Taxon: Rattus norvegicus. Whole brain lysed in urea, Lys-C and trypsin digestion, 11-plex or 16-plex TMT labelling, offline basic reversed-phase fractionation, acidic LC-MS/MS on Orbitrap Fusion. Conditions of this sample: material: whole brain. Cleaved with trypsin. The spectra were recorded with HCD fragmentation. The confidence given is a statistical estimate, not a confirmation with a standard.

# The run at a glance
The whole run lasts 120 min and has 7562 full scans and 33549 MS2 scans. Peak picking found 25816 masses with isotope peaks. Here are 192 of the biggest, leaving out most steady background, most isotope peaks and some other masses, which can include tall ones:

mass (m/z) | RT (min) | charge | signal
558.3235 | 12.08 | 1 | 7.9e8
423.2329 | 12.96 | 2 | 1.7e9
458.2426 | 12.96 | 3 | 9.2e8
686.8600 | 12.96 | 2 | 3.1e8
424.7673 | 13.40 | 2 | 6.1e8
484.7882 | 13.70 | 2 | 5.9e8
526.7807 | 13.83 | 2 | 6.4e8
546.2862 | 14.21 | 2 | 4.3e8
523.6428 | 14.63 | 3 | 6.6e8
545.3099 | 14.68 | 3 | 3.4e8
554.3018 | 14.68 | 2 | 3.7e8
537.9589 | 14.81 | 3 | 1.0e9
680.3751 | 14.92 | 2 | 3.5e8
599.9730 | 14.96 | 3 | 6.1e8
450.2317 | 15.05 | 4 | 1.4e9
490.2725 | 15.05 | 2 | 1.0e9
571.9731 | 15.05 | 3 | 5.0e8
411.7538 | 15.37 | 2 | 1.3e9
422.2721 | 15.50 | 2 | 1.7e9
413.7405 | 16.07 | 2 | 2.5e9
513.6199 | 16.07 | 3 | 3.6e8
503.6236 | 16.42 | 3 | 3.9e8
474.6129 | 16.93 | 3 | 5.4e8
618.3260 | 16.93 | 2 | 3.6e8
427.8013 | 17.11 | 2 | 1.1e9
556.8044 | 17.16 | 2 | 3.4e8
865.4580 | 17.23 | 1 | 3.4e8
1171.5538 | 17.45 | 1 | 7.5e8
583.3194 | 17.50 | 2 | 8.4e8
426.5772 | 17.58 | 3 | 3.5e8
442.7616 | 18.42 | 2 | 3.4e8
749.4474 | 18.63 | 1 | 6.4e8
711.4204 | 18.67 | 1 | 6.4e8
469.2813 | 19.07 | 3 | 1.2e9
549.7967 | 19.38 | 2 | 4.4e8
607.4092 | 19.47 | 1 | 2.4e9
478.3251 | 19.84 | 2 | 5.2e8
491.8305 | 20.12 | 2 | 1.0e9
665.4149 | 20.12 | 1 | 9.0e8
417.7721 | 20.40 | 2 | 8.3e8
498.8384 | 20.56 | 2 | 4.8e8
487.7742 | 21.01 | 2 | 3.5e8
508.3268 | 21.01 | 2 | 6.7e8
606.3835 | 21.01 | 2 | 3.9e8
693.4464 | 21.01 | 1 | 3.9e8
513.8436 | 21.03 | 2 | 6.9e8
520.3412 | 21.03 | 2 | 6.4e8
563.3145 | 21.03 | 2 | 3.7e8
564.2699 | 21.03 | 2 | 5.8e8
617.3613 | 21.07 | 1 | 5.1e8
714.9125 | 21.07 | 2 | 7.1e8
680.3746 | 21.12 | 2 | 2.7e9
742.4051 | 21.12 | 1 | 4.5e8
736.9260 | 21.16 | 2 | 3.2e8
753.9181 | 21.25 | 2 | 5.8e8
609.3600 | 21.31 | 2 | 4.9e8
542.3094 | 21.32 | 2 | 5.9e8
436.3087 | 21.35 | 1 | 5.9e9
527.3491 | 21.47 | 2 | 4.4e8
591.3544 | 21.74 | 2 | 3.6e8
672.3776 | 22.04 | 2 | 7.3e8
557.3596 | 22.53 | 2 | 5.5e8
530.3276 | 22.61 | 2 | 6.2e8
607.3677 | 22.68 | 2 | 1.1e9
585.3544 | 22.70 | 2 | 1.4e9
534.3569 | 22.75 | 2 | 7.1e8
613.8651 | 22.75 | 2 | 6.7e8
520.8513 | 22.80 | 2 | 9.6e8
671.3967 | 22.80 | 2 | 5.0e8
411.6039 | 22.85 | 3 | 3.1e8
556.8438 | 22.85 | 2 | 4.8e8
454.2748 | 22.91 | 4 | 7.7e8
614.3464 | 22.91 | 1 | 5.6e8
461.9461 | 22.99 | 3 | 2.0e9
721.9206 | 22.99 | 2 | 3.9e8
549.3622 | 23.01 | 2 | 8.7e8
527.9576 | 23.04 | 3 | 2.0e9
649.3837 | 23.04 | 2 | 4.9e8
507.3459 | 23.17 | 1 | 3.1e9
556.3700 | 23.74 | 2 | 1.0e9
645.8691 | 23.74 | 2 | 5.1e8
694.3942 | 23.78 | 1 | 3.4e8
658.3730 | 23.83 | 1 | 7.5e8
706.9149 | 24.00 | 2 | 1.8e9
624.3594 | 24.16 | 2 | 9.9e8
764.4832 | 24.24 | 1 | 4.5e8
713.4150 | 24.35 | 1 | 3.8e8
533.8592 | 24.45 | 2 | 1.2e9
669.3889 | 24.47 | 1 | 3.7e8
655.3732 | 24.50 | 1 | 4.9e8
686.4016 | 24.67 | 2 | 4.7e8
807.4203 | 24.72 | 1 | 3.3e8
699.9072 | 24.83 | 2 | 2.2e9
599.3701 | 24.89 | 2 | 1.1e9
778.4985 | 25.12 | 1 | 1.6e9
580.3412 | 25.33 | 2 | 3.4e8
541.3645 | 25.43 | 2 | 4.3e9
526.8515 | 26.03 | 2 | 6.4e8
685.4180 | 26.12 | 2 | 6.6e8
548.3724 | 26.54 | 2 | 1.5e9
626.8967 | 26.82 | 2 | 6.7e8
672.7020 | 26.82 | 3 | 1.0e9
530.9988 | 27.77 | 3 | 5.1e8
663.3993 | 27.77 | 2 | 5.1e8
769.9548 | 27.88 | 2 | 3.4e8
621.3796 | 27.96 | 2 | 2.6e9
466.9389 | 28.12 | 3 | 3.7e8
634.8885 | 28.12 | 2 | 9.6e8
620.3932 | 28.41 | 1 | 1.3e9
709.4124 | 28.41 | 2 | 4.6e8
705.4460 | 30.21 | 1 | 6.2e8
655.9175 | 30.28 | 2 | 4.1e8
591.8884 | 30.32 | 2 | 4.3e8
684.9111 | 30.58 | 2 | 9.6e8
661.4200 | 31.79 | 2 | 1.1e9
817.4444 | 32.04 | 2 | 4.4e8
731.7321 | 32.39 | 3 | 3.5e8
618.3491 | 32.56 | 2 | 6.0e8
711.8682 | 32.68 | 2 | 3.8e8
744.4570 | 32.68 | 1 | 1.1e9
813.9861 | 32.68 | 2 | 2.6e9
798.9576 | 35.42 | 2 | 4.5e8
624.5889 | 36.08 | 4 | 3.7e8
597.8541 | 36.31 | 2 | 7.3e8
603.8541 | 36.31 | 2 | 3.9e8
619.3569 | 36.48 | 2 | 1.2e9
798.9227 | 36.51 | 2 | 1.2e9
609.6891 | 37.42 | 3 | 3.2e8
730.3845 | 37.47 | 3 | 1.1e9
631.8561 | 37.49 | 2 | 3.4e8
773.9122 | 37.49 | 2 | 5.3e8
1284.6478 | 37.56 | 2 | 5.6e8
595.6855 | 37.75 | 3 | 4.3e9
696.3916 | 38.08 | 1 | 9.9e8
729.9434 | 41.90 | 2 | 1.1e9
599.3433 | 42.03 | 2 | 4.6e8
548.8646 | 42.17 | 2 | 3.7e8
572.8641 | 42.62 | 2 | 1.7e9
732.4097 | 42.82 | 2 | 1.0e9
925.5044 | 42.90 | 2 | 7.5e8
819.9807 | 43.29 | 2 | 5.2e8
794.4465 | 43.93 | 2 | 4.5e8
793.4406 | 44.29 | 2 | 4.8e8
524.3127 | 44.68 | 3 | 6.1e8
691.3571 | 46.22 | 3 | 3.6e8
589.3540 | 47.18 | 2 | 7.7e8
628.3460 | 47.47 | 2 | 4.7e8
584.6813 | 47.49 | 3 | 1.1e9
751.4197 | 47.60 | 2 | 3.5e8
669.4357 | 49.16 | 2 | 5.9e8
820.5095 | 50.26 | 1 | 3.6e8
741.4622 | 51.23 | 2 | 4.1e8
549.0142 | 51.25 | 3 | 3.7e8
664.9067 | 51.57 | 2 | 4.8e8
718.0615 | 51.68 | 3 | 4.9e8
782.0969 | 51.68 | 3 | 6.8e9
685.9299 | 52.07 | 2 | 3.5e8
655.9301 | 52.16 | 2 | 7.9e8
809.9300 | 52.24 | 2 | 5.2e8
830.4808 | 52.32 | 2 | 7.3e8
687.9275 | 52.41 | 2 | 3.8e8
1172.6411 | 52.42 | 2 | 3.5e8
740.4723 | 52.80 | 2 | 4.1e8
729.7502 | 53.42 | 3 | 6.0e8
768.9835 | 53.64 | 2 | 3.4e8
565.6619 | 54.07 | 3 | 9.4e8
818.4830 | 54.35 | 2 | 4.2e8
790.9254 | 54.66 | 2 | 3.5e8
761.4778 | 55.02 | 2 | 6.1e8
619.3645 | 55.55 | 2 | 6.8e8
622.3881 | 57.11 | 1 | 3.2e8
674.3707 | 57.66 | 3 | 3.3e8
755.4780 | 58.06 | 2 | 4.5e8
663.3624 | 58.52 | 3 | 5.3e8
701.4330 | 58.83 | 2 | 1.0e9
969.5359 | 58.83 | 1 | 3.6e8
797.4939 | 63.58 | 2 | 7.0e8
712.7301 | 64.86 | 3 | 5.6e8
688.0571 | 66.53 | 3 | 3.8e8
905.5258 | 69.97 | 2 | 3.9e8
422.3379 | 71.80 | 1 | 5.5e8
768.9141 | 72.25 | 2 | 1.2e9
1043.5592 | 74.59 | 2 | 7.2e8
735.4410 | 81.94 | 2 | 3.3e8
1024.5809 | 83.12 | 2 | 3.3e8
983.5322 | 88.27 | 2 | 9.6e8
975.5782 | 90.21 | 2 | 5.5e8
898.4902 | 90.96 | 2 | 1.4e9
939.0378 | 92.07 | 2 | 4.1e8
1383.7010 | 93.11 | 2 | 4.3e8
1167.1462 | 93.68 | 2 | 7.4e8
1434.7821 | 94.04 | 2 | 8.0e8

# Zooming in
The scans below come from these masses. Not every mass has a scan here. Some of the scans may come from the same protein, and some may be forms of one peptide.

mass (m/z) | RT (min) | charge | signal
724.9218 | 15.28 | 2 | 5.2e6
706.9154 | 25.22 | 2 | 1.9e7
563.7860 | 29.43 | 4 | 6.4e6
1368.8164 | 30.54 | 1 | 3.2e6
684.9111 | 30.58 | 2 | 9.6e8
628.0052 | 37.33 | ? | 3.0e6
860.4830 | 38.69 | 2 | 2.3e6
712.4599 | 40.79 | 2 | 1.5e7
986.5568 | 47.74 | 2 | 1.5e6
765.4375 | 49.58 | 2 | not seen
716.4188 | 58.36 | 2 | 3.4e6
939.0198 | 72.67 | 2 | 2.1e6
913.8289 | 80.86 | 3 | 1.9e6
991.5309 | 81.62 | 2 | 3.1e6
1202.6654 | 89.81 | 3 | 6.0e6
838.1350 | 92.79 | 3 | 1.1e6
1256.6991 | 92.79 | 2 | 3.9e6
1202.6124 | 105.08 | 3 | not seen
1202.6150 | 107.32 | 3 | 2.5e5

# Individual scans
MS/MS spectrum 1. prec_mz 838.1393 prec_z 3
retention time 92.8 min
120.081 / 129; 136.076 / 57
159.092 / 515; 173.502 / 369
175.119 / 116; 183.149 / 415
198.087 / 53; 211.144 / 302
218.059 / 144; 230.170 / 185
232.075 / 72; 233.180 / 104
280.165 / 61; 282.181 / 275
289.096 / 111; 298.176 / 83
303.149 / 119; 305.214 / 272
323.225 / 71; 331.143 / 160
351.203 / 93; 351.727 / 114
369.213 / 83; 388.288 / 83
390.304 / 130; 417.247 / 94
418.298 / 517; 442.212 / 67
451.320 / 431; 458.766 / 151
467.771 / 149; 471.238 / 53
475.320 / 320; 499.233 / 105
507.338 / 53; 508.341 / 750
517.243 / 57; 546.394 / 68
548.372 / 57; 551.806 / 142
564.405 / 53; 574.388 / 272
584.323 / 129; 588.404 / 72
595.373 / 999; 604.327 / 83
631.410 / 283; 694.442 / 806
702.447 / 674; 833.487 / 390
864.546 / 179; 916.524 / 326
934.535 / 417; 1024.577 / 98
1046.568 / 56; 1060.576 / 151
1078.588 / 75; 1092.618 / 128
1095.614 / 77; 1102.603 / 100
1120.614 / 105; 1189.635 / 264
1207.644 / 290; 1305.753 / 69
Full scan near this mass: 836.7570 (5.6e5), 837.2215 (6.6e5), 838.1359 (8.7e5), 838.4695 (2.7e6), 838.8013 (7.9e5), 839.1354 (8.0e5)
Possible sequences:
  [TMTpro]-IGVGAMTWSPLAC[Carbamidomethyl]GIVSGK[TMTpro] (0.90)
Source protein: Voltage-gated potassium channel subunit beta-2 (Kcnab2, P62483)
Fragment annotation: 159.092 is imm(W), 183.149 is internal-PL-CO, 211.144 is internal-PL, 218.059 is internal-C[Carbamidomethyl]G, 232.075 is internal-AC[Carbamidomethyl], 280.165 is internal-SPL-H2O, 282.181 is internal-PLA, 289.096 is internal-AC[Carbamidomethyl]G, 298.176 is internal-SPL, 305.214 is cleaved tag, 331.143 is internal-C[Carbamidomethyl]GI, 369.213 is internal-SPLA, 390.304 is a1, 418.298 is b1, 442.212 is internal-PLAC[Carbamidomethyl], 451.320 is y1, 475.320 is b2, 499.233 is internal-PLAC[Carbamidomethyl]G, 508.341 is y2, 546.394 is a3, 574.388 is b3, 595.373 is y3, 631.410 is b4, 694.442 is y4, 702.447 is b5, 833.487 is b6, 864.546 is y6, 916.524 is b7-H2O, 934.535 is b7, 1024.577 is y7, 1078.588 is y8-NH3, 1092.618 is a8, 1095.614 is y8, 1102.603 is b8-H2O, 1120.614 is b8, 1189.635 is b9-H2O, 1207.644 is b9, 1305.753 is y10

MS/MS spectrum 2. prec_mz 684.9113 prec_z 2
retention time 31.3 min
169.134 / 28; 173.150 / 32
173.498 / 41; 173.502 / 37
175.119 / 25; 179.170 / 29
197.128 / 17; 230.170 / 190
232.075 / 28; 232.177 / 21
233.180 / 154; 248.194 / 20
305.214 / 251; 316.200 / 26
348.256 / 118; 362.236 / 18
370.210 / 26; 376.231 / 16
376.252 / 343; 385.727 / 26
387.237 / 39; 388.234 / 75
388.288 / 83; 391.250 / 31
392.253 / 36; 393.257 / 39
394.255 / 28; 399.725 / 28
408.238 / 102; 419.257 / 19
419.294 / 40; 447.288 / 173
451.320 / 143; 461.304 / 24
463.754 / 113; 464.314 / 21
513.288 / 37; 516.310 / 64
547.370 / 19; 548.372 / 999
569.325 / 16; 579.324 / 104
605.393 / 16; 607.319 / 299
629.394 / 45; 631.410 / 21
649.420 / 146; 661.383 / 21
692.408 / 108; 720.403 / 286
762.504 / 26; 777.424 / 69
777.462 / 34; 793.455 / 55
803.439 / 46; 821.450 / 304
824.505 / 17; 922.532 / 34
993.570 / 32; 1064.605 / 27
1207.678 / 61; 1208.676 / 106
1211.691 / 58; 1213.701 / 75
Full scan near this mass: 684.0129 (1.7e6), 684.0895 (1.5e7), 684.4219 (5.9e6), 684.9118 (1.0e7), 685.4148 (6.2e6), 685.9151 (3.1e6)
Possible sequences:
  [TMTpro]-AAC[Carbamidomethyl]LTPK[TMTpro] (0.99)
Source protein: Albumin (Alb, P02770)
Fragment annotation: 232.075 is internal-AC[Carbamidomethyl], 305.214 is cleaved tag, 348.256 is a1, 376.252 is b1, 419.294 is a2, 447.288 is b2, 451.320 is y1, 548.372 is y2, 579.324 is a3, 607.319 is b3, 631.410 is y3-H2O, 649.420 is y3, 692.408 is a4, 720.403 is b4, 762.504 is y4, 793.455 is a5, 803.439 is b5-H2O, 821.450 is b5, 922.532 is y5, 993.570 is y6

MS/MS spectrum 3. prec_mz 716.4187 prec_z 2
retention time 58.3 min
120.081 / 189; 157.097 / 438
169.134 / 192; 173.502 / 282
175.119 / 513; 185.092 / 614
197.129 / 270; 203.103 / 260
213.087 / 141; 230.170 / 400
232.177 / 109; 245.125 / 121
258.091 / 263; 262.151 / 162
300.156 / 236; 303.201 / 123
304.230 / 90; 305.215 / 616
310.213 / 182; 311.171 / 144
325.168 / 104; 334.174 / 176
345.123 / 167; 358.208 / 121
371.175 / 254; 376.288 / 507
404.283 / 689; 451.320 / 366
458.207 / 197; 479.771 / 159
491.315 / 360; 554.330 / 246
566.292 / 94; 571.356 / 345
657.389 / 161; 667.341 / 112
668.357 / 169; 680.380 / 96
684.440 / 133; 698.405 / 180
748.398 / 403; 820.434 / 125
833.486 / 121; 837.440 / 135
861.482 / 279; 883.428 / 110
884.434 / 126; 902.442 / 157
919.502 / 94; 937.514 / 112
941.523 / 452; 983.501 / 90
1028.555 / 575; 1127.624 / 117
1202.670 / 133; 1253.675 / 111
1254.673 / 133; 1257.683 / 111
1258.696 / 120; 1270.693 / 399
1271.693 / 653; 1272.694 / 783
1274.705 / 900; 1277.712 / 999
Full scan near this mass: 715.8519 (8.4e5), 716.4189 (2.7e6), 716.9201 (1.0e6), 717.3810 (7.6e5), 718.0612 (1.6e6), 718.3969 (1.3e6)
Possible sequences:
  [TMTpro]-VSPC[Carbamidomethyl]LPVLSR (0.99)
Source protein: Importin subunit alpha (Kpna6, Q3KR98)
Fragment annotation: 175.119 is y1, 245.125 is y2-NH3, 262.151 is y2, 305.215 is cleaved tag, 310.213 is internal-LPV, 345.123 is internal-SPC[Carbamidomethyl], 358.208 is y3-NH3, 371.175 is internal-PC[Carbamidomethyl]L, 376.288 is a1, 404.283 is b1, 458.207 is internal-SPC[Carbamidomethyl]L, 491.315 is b2, 554.330 is y5-NH3, 571.356 is y5, 680.380 is internal-PC[Carbamidomethyl]LPVL, 684.440 is y6, 748.398 is b4, 833.486 is a5, 861.482 is b5, 941.523 is y8, 1028.555 is y9

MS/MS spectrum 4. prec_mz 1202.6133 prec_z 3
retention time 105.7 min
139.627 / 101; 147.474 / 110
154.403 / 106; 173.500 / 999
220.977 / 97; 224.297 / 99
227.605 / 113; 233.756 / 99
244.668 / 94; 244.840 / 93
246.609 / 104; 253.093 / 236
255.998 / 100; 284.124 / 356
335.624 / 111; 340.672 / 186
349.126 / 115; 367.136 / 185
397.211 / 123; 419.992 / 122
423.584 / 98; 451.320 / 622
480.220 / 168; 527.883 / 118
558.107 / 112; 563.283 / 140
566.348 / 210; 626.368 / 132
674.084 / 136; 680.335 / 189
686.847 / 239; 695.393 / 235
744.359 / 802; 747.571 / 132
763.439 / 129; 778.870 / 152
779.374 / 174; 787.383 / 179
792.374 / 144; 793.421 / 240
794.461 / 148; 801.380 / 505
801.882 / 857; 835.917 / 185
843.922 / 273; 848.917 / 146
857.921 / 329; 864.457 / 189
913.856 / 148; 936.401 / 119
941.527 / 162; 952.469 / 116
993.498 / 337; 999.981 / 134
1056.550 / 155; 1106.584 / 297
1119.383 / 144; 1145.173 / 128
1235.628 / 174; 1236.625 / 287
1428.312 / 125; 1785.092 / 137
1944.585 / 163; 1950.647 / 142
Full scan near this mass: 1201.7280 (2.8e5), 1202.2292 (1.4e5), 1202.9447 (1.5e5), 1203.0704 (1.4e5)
Possible sequences:
  [TMTpro]-SQC[Carbamidomethyl]LAEIEHDNIPADLPSIAADFVEDK[TMTpro] (0.99)
Source protein: Albumin (Alb, P02770)
Fragment annotation: 284.124 is internal-PAD, 367.136 is internal-HDN, 397.211 is internal-IPAD, 451.320 is y1, 480.220 is internal-HDNI, 566.348 is y2, 680.335 is b3, 686.847 is b9++, 695.393 is y3, 744.359 is b10++, 792.374 is b11-H2O++, 793.421 is b4, 794.461 is y4, 801.380 is b11++, 801.882 is b11++ M+1, 848.917 is b12-H2O++, 857.921 is b12++, 864.457 is b5, 941.527 is y5, 993.498 is b6, 1056.550 is y6, 1106.584 is b7, 1235.628 is b8

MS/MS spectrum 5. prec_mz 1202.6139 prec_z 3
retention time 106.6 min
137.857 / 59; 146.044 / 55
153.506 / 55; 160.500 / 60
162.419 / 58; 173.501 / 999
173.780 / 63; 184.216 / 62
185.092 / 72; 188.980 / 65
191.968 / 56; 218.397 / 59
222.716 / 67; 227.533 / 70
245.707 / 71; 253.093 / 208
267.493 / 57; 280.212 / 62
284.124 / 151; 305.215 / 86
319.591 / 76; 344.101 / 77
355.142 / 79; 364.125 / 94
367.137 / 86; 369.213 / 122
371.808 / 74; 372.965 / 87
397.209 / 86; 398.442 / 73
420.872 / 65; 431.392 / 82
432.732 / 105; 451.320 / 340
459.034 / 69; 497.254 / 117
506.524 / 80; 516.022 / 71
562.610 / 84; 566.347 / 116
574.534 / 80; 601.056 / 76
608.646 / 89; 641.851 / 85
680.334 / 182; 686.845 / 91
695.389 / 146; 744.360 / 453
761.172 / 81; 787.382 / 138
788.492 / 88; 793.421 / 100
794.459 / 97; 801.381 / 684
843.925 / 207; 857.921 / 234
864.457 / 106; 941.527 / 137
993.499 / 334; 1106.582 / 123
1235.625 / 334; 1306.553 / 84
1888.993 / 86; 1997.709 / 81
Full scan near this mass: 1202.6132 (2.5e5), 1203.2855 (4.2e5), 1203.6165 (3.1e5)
Same precursor as scan 4. The peaks in common include that scan's b10++, b11++, b12++, y1, y2, y3, y4 and y5.
Possible sequences:
  [TMTpro]-SQC[Carbamidomethyl]LAEIEHDNIPADLPSIAADFVEDK[TMTpro] (0.99)
Source protein: Albumin (Alb, P02770)
Fragment annotation: 185.092 is internal-PS, 253.093 is internal-HD, 284.124 is internal-PAD, 305.215 is cleaved tag, 367.137 is internal-HDN, 369.213 is internal-PSIA, 397.209 is internal-IPAD, 451.320 is y1, 566.347 is y2, 680.334 is b3, 686.845 is b9++, 695.389 is y3, 744.360 is b10++, 793.421 is b4, 794.459 is y4, 801.381 is b11++, 857.921 is b12++, 864.457 is b5, 941.527 is y5, 993.499 is b6, 1106.582 is b7, 1235.625 is b8

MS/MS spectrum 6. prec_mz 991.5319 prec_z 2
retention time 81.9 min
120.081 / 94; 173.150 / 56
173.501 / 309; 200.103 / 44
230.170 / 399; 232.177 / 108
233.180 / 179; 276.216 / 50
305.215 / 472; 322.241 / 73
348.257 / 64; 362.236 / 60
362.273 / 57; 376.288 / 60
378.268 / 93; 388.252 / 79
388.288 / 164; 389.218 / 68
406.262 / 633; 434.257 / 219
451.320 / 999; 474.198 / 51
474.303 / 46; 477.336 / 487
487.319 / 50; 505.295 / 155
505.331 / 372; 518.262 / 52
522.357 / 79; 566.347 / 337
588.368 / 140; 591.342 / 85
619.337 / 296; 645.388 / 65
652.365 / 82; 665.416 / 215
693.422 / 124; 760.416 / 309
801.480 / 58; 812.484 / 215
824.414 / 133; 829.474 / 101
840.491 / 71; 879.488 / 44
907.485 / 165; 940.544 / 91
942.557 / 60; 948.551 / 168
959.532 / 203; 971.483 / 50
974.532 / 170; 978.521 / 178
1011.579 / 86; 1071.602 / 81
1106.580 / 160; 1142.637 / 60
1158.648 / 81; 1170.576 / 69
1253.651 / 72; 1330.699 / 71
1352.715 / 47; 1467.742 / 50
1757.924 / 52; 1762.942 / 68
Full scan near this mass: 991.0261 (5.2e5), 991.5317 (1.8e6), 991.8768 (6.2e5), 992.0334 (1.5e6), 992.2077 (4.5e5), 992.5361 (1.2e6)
Possible sequences:
  [TMTpro]-TVM[Oxidation]GDFAQFVDK[TMTpro] (0.99)
Source protein: Albumin (Alb, P02770)
Fragment annotation: 120.081 is imm(F), 200.103 is internal-AQ, 305.215 is cleaved tag, 378.268 is a1, 406.262 is b1, 451.320 is y1, 477.336 is a2, 487.319 is b2-H2O, 505.331 is b2, 566.347 is y2, 588.368 is b3-CH4SO, 645.388 is b4-CH4SO, 652.365 is b3, 665.416 is y3, 760.416 is b5-CH4SO, 812.484 is y4, 824.414 is b5, 907.485 is b6-CH4SO, 940.544 is y5, 959.532 is prec-CH4SO++, 971.483 is b6, 978.521 is b7-CH4SO, 1011.579 is y6, 1106.580 is b8-CH4SO, 1158.648 is y7, 1170.576 is b8, 1253.651 is b9-CH4SO, 1330.699 is y9, 1352.715 is b10-CH4SO, 1467.742 is b11-CH4SO

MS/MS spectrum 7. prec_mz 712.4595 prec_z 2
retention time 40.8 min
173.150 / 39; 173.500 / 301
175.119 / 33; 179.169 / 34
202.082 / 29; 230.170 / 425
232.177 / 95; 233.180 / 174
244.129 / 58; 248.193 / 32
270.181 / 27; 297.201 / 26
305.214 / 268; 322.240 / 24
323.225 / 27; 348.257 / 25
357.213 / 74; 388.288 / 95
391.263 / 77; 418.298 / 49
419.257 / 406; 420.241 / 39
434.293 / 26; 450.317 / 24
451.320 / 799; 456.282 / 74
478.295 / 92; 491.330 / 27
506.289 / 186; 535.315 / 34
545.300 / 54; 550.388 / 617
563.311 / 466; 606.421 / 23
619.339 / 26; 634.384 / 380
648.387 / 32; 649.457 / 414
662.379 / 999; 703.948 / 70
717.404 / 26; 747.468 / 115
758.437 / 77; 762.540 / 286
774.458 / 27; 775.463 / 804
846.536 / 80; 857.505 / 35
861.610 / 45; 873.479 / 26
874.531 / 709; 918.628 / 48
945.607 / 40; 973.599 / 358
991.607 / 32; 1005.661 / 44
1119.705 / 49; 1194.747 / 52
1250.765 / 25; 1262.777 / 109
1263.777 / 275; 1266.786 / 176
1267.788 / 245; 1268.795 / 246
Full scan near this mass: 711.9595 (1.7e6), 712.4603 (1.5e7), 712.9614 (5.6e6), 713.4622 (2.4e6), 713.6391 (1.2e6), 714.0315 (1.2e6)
Possible sequences:
  [TMTpro]-NSGVIVVK[TMTpro] (0.99)
Source protein: Copine 3 (Cpne3, D3ZLA3)
Fragment annotation: 244.129 is internal-SGV, 270.181 is internal-GVI, 305.214 is cleaved tag, 357.213 is internal-SGVI, 391.263 is a1, 419.257 is b1, 434.293 is y1-NH3, 451.320 is y1, 478.295 is a2, 506.289 is b2, 535.315 is a3, 545.300 is b3-H2O, 550.388 is y2, 563.311 is b3, 634.384 is a4, 649.457 is y3, 662.379 is b4, 703.948 is prec-NH3++, 747.468 is a5, 758.437 is b5-NH3, 762.540 is y4, 775.463 is b5, 846.536 is a6, 857.505 is b6-NH3, 861.610 is y5, 874.531 is b6, 918.628 is y6, 945.607 is a7, 973.599 is b7, 1005.661 is y7

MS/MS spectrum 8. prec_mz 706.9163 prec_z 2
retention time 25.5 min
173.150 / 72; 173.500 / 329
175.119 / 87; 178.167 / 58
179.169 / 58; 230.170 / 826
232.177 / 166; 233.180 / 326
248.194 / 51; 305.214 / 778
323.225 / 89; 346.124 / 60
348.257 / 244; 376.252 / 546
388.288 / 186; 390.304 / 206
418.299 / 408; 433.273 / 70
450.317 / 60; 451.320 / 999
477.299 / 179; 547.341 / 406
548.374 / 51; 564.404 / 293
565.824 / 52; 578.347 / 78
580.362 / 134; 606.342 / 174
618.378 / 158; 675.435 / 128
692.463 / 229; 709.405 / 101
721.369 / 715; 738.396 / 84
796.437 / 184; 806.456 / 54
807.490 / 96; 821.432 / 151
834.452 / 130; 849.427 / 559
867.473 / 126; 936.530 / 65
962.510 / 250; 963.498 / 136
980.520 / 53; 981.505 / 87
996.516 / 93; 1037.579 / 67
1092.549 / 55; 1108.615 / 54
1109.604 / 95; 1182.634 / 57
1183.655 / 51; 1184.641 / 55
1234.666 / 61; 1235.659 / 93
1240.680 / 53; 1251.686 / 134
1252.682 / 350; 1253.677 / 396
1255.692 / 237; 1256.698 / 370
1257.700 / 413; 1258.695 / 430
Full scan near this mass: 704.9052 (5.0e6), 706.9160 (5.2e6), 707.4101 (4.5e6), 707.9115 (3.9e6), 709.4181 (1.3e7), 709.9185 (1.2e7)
Possible sequences:
  [TMTpro]-ATEDQLK[TMTpro] (0.99)
Source protein: Albumin (Alb, P02770)
Fragment annotation: 305.214 is cleaved tag, 346.124 is internal-TED, 348.257 is a1, 376.252 is b1, 451.320 is y1, 477.299 is b2, 564.404 is y2, 578.347 is a3, 606.342 is b3, 675.435 is y3-NH3, 692.463 is y3, 721.369 is b4, 807.490 is y4, 821.432 is a5, 849.427 is b5, 936.530 is y5, 962.510 is b6, 1037.579 is y6
Probable second peptide in the scan: [TMTpro]-LEASEEK[TMTpro], 2+, precursor 707.41. Ions: 547.341 is b2, 580.362 is y2, 618.378 is b3, 709.405 is y3, 796.437 is y4, 834.452 is b5, 867.473 is y5, 963.498 is b6, 996.516 is y6

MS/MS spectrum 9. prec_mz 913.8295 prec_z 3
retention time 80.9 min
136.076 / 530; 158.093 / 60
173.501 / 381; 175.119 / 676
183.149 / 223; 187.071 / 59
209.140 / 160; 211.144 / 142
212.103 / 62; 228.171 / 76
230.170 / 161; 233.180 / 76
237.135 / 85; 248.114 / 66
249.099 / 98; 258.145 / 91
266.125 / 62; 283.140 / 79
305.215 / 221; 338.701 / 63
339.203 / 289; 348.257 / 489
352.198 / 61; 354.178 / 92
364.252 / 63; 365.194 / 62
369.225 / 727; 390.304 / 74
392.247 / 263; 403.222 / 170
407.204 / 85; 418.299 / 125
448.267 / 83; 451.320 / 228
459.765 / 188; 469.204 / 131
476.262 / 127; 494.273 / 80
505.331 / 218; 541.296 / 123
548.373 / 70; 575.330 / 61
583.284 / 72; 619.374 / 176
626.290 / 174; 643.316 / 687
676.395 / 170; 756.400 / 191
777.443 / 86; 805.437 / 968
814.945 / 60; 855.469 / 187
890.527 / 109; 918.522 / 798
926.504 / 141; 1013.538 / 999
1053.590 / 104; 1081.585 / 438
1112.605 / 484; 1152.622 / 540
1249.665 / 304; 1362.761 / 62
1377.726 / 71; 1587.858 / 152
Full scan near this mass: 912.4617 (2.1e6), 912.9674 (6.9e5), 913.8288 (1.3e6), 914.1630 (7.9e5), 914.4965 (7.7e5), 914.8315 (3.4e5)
Possible sequences:
  [TMTpro]-SINGELYAPLQHVSAVLPGGAADR (0.99)
Source protein: Sorting nexin-27 (Snx27, Q8K4V4)
Fragment annotation: 136.076 is imm(Y), 158.093 is y1-NH3, 175.119 is y1, 183.149 is internal-PL-CO, 187.071 is internal-GE, 209.140 is internal-HV-CO, 211.144 is internal-PL, 212.103 is internal-PGG, 237.135 is internal-HV, 258.145 is internal-VSA, 266.125 is internal-QH, 283.140 is internal-PGGA, 305.215 is cleaved tag, 339.203 is internal-PLQ, 354.178 is internal-PGGAA, 364.252 is a1, 365.194 is internal-QHV, 392.247 is b1, 469.204 is internal-PGGAAD, 476.262 is internal-PLQH, 505.331 is b2, 575.330 is internal-PLQHV, 619.374 is b3, 626.290 is y7-NH3, 643.316 is y7, 676.395 is b4, 756.400 is y8, 777.443 is a5, 805.437 is b5, 855.469 is y9, 890.527 is a6, 918.522 is b6, 926.504 is y10, 1013.538 is y11, 1053.590 is a7, 1081.585 is b7, 1112.605 is y12, 1152.622 is b8, 1249.665 is b9, 1362.761 is b10, 1377.726 is y14, 1587.858 is y16

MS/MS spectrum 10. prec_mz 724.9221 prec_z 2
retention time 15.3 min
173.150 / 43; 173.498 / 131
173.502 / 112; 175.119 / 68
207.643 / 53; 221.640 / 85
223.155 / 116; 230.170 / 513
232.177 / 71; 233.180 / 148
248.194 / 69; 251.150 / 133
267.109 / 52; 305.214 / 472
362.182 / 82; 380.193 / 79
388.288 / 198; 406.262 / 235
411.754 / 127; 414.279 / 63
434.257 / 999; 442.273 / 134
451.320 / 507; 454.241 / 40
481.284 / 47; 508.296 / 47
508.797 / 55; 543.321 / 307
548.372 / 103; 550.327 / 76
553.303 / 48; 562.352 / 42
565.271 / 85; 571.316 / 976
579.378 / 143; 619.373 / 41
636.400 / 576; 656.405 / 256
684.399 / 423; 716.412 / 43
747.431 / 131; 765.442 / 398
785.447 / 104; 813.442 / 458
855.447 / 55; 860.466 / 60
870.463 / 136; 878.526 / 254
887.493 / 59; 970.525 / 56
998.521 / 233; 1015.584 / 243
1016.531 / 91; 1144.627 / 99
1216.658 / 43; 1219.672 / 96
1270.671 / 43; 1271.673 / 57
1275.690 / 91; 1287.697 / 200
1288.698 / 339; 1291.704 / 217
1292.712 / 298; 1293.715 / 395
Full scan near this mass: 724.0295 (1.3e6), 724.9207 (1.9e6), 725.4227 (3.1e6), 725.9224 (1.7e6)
Possible sequences:
  [TMTpro]-EHLEGQK[TMTpro] (0.99)
Source protein: Zinc finger RNA-binding protein (Zfr, A0A8L2RAI7)
Fragment annotation: 223.155 is internal-HL-CO, 251.150 is internal-HL, 305.214 is cleaved tag, 362.182 is internal-HLE-H2O, 380.193 is internal-HLE, 406.262 is a1, 434.257 is b1, 451.320 is y1, 508.296 is y6++, 508.797 is y6++ M+1, 543.321 is a2, 553.303 is b2-H2O, 562.352 is y2-NH3, 571.316 is b2, 579.378 is y2, 619.373 is y3-NH3, 636.400 is y3, 656.405 is a3, 684.399 is b3, 716.412 is prec-NH3++, 747.431 is y4-H2O, 765.442 is y4, 785.447 is a4, 813.442 is b4, 870.463 is b5, 878.526 is y5, 970.525 is a6, 998.521 is b6, 1015.584 is y6

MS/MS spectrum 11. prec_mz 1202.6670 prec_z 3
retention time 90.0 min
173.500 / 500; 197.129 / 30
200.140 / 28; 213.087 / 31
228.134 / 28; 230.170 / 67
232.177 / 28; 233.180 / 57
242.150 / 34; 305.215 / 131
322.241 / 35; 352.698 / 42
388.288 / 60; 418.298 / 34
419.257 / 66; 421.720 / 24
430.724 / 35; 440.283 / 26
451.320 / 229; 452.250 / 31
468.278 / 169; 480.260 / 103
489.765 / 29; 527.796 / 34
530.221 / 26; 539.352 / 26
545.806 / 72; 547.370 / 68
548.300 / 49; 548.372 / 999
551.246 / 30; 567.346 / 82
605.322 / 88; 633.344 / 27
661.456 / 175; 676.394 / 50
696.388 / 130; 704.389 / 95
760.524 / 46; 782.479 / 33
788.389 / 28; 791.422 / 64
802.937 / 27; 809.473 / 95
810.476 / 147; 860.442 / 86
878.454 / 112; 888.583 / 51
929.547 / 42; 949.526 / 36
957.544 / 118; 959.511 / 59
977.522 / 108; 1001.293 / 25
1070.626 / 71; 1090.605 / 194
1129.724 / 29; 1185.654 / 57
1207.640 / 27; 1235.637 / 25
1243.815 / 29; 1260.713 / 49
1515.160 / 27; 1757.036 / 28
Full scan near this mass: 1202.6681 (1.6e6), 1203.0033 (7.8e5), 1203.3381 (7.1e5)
Possible sequences:
  [TMTpro]-NEGVSSVLLGASNAEQLM[Oxidation]ENIGAIQVLPK[TMTpro] (0.99)
Source protein: Voltage-gated potassium channel subunit beta-2 (Kcnab2, P62483)
Fragment annotation: 200.140 is internal-NI-CO, 228.134 is internal-NI, 242.150 is internal-QL, 305.215 is cleaved tag, 419.257 is b1, 451.320 is y1, 548.300 is b2, 548.372 is y2, 605.322 is b3, 661.456 is y3, 676.394 is a4, 704.389 is b4, 760.524 is y4, 791.422 is b5, 860.442 is b6-H2O, 878.454 is b6, 888.583 is y5, 949.526 is a7, 959.511 is b7-H2O, 977.522 is b7, 1090.605 is b8, 1129.724 is y8, 1260.713 is b10

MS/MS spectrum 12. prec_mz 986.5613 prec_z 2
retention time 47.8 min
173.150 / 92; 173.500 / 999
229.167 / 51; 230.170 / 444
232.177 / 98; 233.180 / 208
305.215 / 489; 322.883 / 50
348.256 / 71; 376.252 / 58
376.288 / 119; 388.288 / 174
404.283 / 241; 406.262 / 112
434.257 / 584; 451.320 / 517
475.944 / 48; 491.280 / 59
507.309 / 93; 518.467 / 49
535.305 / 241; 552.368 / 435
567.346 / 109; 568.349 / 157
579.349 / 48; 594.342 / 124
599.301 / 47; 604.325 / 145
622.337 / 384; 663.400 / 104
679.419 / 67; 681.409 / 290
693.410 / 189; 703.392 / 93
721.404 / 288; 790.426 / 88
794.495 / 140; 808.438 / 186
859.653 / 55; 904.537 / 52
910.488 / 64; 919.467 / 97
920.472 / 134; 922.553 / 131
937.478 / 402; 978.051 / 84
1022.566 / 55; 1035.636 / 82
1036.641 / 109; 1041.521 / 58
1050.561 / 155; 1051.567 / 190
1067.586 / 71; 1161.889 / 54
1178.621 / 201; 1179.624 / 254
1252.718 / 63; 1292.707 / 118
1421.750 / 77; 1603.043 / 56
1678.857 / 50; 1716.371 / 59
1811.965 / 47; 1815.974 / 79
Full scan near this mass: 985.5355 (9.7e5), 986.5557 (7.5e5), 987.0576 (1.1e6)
Possible sequences:
  [TMTpro]-ETSVSEIQIETK[TMTpro] (0.99)
Source protein: A-kinase anchor protein 5 (Akap5, P24587)
Fragment annotation: 305.215 is cleaved tag, 406.262 is a1, 434.257 is b1, 451.320 is y1, 507.309 is a2, 535.305 is b2, 552.368 is y2, 594.342 is a3, 604.325 is b3-H2O, 622.337 is b3, 663.400 is y3-H2O, 681.409 is y3, 693.410 is a4, 703.392 is b4-H2O, 721.404 is b4, 790.426 is b5-H2O, 794.495 is y4, 808.438 is b5, 904.537 is y5-H2O, 919.467 is b6-H2O, 922.553 is y5, 937.478 is b6, 978.051 is prec-NH3++, 1022.566 is a7, 1035.636 is y6, 1050.561 is b7, 1051.567 is b7 M+1, 1178.621 is b8, 1179.624 is b8 M+1

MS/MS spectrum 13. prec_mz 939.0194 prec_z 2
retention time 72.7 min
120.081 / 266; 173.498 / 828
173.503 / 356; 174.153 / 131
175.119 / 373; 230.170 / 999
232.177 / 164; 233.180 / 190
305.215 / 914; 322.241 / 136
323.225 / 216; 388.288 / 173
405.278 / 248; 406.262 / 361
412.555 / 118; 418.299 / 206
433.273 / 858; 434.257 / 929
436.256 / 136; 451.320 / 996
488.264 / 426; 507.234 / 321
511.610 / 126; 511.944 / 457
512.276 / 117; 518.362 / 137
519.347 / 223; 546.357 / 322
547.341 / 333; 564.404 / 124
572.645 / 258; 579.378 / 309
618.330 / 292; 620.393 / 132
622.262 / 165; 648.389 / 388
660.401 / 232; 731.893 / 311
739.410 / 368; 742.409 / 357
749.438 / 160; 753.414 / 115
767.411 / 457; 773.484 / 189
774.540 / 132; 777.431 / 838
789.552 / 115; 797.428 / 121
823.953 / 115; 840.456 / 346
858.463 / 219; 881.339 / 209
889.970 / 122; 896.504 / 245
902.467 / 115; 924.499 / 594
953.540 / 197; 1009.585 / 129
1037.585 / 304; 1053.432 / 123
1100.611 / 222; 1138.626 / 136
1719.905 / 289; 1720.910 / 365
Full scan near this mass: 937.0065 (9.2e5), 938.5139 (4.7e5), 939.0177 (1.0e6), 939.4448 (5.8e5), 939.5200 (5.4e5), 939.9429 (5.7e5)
Possible sequences:
  [TMTpro]-ELTEFLTC[Carbamidomethyl]QK[TMTpro] (0.99)
Source protein: Protein S100 (S100z, A0ABK0LJT5)
Fragment annotation: 120.081 is imm(F), 305.215 is cleaved tag, 406.262 is a1, 434.257 is b1, 451.320 is y1, 519.347 is a2, 547.341 is b2, 579.378 is y2, 620.393 is a3, 648.389 is b3, 739.410 is y3, 749.438 is a4, 777.431 is b4, 840.456 is y4, 896.504 is a5, 924.499 is b5, 953.540 is y5, 1009.585 is a6, 1037.585 is b6, 1100.611 is y6, 1138.626 is b7

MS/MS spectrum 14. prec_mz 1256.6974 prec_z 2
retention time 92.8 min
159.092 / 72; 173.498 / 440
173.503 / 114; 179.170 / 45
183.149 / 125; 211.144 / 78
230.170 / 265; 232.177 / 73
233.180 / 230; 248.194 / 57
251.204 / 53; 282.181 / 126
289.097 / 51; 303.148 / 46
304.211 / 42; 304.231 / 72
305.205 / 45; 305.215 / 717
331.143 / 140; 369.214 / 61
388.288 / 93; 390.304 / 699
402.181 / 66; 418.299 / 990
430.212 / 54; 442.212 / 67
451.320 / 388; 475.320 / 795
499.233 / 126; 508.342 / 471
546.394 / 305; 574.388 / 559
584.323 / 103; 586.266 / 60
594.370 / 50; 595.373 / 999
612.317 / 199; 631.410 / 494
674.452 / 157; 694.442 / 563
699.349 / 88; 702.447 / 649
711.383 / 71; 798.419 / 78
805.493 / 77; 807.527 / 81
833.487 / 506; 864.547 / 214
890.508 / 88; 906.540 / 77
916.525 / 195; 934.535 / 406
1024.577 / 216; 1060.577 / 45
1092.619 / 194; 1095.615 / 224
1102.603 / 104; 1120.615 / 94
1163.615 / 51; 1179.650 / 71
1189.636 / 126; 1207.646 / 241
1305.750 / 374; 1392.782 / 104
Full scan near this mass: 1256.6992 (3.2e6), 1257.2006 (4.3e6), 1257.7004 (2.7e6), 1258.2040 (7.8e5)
Same neutral mass as scan 1, in a different charge state and at about the same time. The peaks in common include scan 1's y1, y2, y3, y4, y6, y7, y8 and y10.
Possible sequences:
  [TMTpro]-IGVGAMTWSPLAC[Carbamidomethyl]GIVSGK[TMTpro] (0.99)
Source protein: Voltage-gated potassium channel subunit beta-2 (Kcnab2, P62483)
Fragment annotation: 159.092 is imm(W), 183.149 is internal-PL-CO, 211.144 is internal-PL, 282.181 is internal-PLA, 289.097 is internal-AC[Carbamidomethyl]G, 305.215 is cleaved tag, 331.143 is internal-C[Carbamidomethyl]GI, 369.214 is internal-SPLA, 390.304 is a1, 402.181 is internal-LAC[Carbamidomethyl]G, 418.299 is b1, 430.212 is internal-C[Carbamidomethyl]GIV, 442.212 is internal-PLAC[Carbamidomethyl], 451.320 is y1, 475.320 is b2, 499.233 is internal-PLAC[Carbamidomethyl]G, 508.342 is y2, 546.394 is a3, 574.388 is b3, 595.373 is y3, 612.317 is internal-PLAC[Carbamidomethyl]GI, 631.410 is b4, 674.452 is a5, 694.442 is y4, 702.447 is b5, 805.493 is a6, 807.527 is y5, 833.487 is b6, 864.547 is y6, 906.540 is a7, 916.525 is b7-H2O, 934.535 is b7, 1024.577 is y7, 1092.619 is a8, 1095.615 is y8, 1102.603 is b8-H2O, 1120.615 is b8, 1179.650 is a9, 1189.636 is b9-H2O, 1207.646 is b9, 1305.750 is y10, 1392.782 is y11

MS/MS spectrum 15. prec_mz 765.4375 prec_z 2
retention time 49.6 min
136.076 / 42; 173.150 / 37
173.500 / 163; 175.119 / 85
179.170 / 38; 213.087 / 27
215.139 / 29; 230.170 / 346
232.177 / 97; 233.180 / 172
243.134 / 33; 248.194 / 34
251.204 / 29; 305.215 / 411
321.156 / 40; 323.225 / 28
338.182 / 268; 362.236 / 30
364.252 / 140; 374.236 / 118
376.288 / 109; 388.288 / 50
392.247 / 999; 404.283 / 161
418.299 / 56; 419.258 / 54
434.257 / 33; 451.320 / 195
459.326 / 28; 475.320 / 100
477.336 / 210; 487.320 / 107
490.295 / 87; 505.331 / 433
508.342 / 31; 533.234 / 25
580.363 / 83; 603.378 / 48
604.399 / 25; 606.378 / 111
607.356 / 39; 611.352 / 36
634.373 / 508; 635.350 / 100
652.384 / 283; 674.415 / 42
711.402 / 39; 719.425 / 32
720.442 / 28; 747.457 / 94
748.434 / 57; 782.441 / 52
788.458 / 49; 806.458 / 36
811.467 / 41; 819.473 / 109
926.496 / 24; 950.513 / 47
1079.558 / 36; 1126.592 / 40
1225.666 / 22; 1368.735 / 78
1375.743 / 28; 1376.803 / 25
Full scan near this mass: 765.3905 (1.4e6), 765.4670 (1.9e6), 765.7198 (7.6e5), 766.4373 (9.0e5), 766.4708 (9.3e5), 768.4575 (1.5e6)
Possible sequences:
  [TMTpro]-VAC[Carbamidomethyl]IAMEK[TMTpro] (0.99)
Source protein: Peripheral plasma membrane protein CASK (Cask, Q62915)
Fragment annotation: 305.215 is cleaved tag, 376.288 is a1, 404.283 is b1, 451.320 is y1, 475.320 is b2, 580.363 is y2, 607.356 is a3, 635.350 is b3, 711.402 is y3, 720.442 is a4, 748.434 is b4, 782.441 is y4, 819.473 is b5, 950.513 is b6, 1079.558 is b7, 1126.592 is y7

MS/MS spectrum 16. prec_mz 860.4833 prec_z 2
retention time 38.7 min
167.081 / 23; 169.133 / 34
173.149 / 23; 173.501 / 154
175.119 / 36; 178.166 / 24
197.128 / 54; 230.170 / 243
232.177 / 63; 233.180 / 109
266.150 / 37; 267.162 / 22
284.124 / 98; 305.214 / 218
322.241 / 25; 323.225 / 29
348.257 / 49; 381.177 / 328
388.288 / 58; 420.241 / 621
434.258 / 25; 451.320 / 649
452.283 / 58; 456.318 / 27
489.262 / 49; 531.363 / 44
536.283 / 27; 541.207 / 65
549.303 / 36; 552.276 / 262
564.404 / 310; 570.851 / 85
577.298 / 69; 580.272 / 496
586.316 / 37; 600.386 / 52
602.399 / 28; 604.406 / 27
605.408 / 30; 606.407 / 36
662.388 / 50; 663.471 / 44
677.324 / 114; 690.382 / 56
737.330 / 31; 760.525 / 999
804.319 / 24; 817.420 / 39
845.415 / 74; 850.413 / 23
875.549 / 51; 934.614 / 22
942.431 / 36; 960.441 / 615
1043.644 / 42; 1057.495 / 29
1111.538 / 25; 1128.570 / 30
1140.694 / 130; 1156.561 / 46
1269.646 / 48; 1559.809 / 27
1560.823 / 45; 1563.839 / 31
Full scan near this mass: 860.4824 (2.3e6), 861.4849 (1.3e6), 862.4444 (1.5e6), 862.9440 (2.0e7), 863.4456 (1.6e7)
Possible sequences:
  [TMTpro]-DC[Carbamidomethyl]PPADPVIK[TMTpro] (0.99)
Source protein: Glutathione S-transferase theta-1 (Gstt1, Q01579)
Fragment annotation: 169.133 is internal-PV-CO, 197.128 is internal-PV, 266.150 is internal-PPA, 284.124 is internal-PAD, 305.214 is cleaved tag, 381.177 is internal-PPAD, 420.241 is b1, 451.320 is y1, 552.276 is a2, 564.404 is y2, 570.851 is y8++, 577.298 is internal-PPADPV, 580.272 is b2, 663.471 is y3, 677.324 is b3, 760.525 is y4, 817.420 is a5, 845.415 is b5, 875.549 is y5, 942.431 is b6-H2O, 960.441 is b6, 1043.644 is y7, 1057.495 is b7, 1128.570 is a8, 1140.694 is y8, 1156.561 is b8, 1269.646 is b9

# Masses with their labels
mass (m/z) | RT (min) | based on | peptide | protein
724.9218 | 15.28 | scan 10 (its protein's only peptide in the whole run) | [TMTpro]-EHLEGQK[TMTpro] | Zfr (rests on one peptide)
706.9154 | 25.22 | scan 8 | [TMTpro]-ATEDQLK[TMTpro] | Alb
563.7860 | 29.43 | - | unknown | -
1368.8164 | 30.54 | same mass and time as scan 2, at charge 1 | [TMTpro]-AAC[Carbamidomethyl]LTPK[TMTpro] | Alb
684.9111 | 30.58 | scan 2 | [TMTpro]-AAC[Carbamidomethyl]LTPK[TMTpro] | Alb
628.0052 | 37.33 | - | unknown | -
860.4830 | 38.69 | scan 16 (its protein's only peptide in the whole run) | [TMTpro]-DC[Carbamidomethyl]PPADPVIK[TMTpro] | Gstt1 (rests on one peptide)
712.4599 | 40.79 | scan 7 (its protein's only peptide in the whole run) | [TMTpro]-NSGVIVVK[TMTpro] | Cpne3 (rests on one peptide)
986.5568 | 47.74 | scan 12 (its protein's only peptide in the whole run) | [TMTpro]-ETSVSEIQIETK[TMTpro] | Akap5 (rests on one peptide)
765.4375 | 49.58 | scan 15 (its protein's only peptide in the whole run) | [TMTpro]-VAC[Carbamidomethyl]IAMEK[TMTpro] | Cask (rests on one peptide)
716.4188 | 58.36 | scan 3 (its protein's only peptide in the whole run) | [TMTpro]-VSPC[Carbamidomethyl]LPVLSR | Kpna6 (rests on one peptide)
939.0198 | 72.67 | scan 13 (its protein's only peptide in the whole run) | [TMTpro]-ELTEFLTC[Carbamidomethyl]QK[TMTpro] | S100z (rests on one peptide)
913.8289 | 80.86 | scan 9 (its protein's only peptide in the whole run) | [TMTpro]-SINGELYAPLQHVSAVLPGGAADR | Snx27 (rests on one peptide)
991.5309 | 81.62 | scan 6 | [TMTpro]-TVM[Oxidation]GDFAQFVDK[TMTpro] | Alb
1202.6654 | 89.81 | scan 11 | [TMTpro]-NEGVSSVLLGASNAEQLM[Oxidation]ENIGAIQVLPK[TMTpro] | Kcnab2
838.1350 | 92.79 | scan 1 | [TMTpro]-IGVGAMTWSPLAC[Carbamidomethyl]GIVSGK[TMTpro] | Kcnab2
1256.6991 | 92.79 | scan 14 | [TMTpro]-IGVGAMTWSPLAC[Carbamidomethyl]GIVSGK[TMTpro] | Kcnab2
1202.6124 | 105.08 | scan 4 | [TMTpro]-SQC[Carbamidomethyl]LAEIEHDNIPADLPSIAADFVEDK[TMTpro] | Alb
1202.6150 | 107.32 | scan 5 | [TMTpro]-SQC[Carbamidomethyl]LAEIEHDNIPADLPSIAADFVEDK[TMTpro] | Alb

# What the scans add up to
- Scans 1, 11 and 14: 2 peptides of Voltage-gated potassium channel subunit beta-2 (Kcnab2, P62483). These scans cover residues 236-254 and 314-342 of its 367 residues.
- Scans 2, 4, 5, 6 and 8: 4 peptides of Albumin (Alb, P02770). These scans cover residues 199-205, 311-337 and 563-581 of its 608 residues.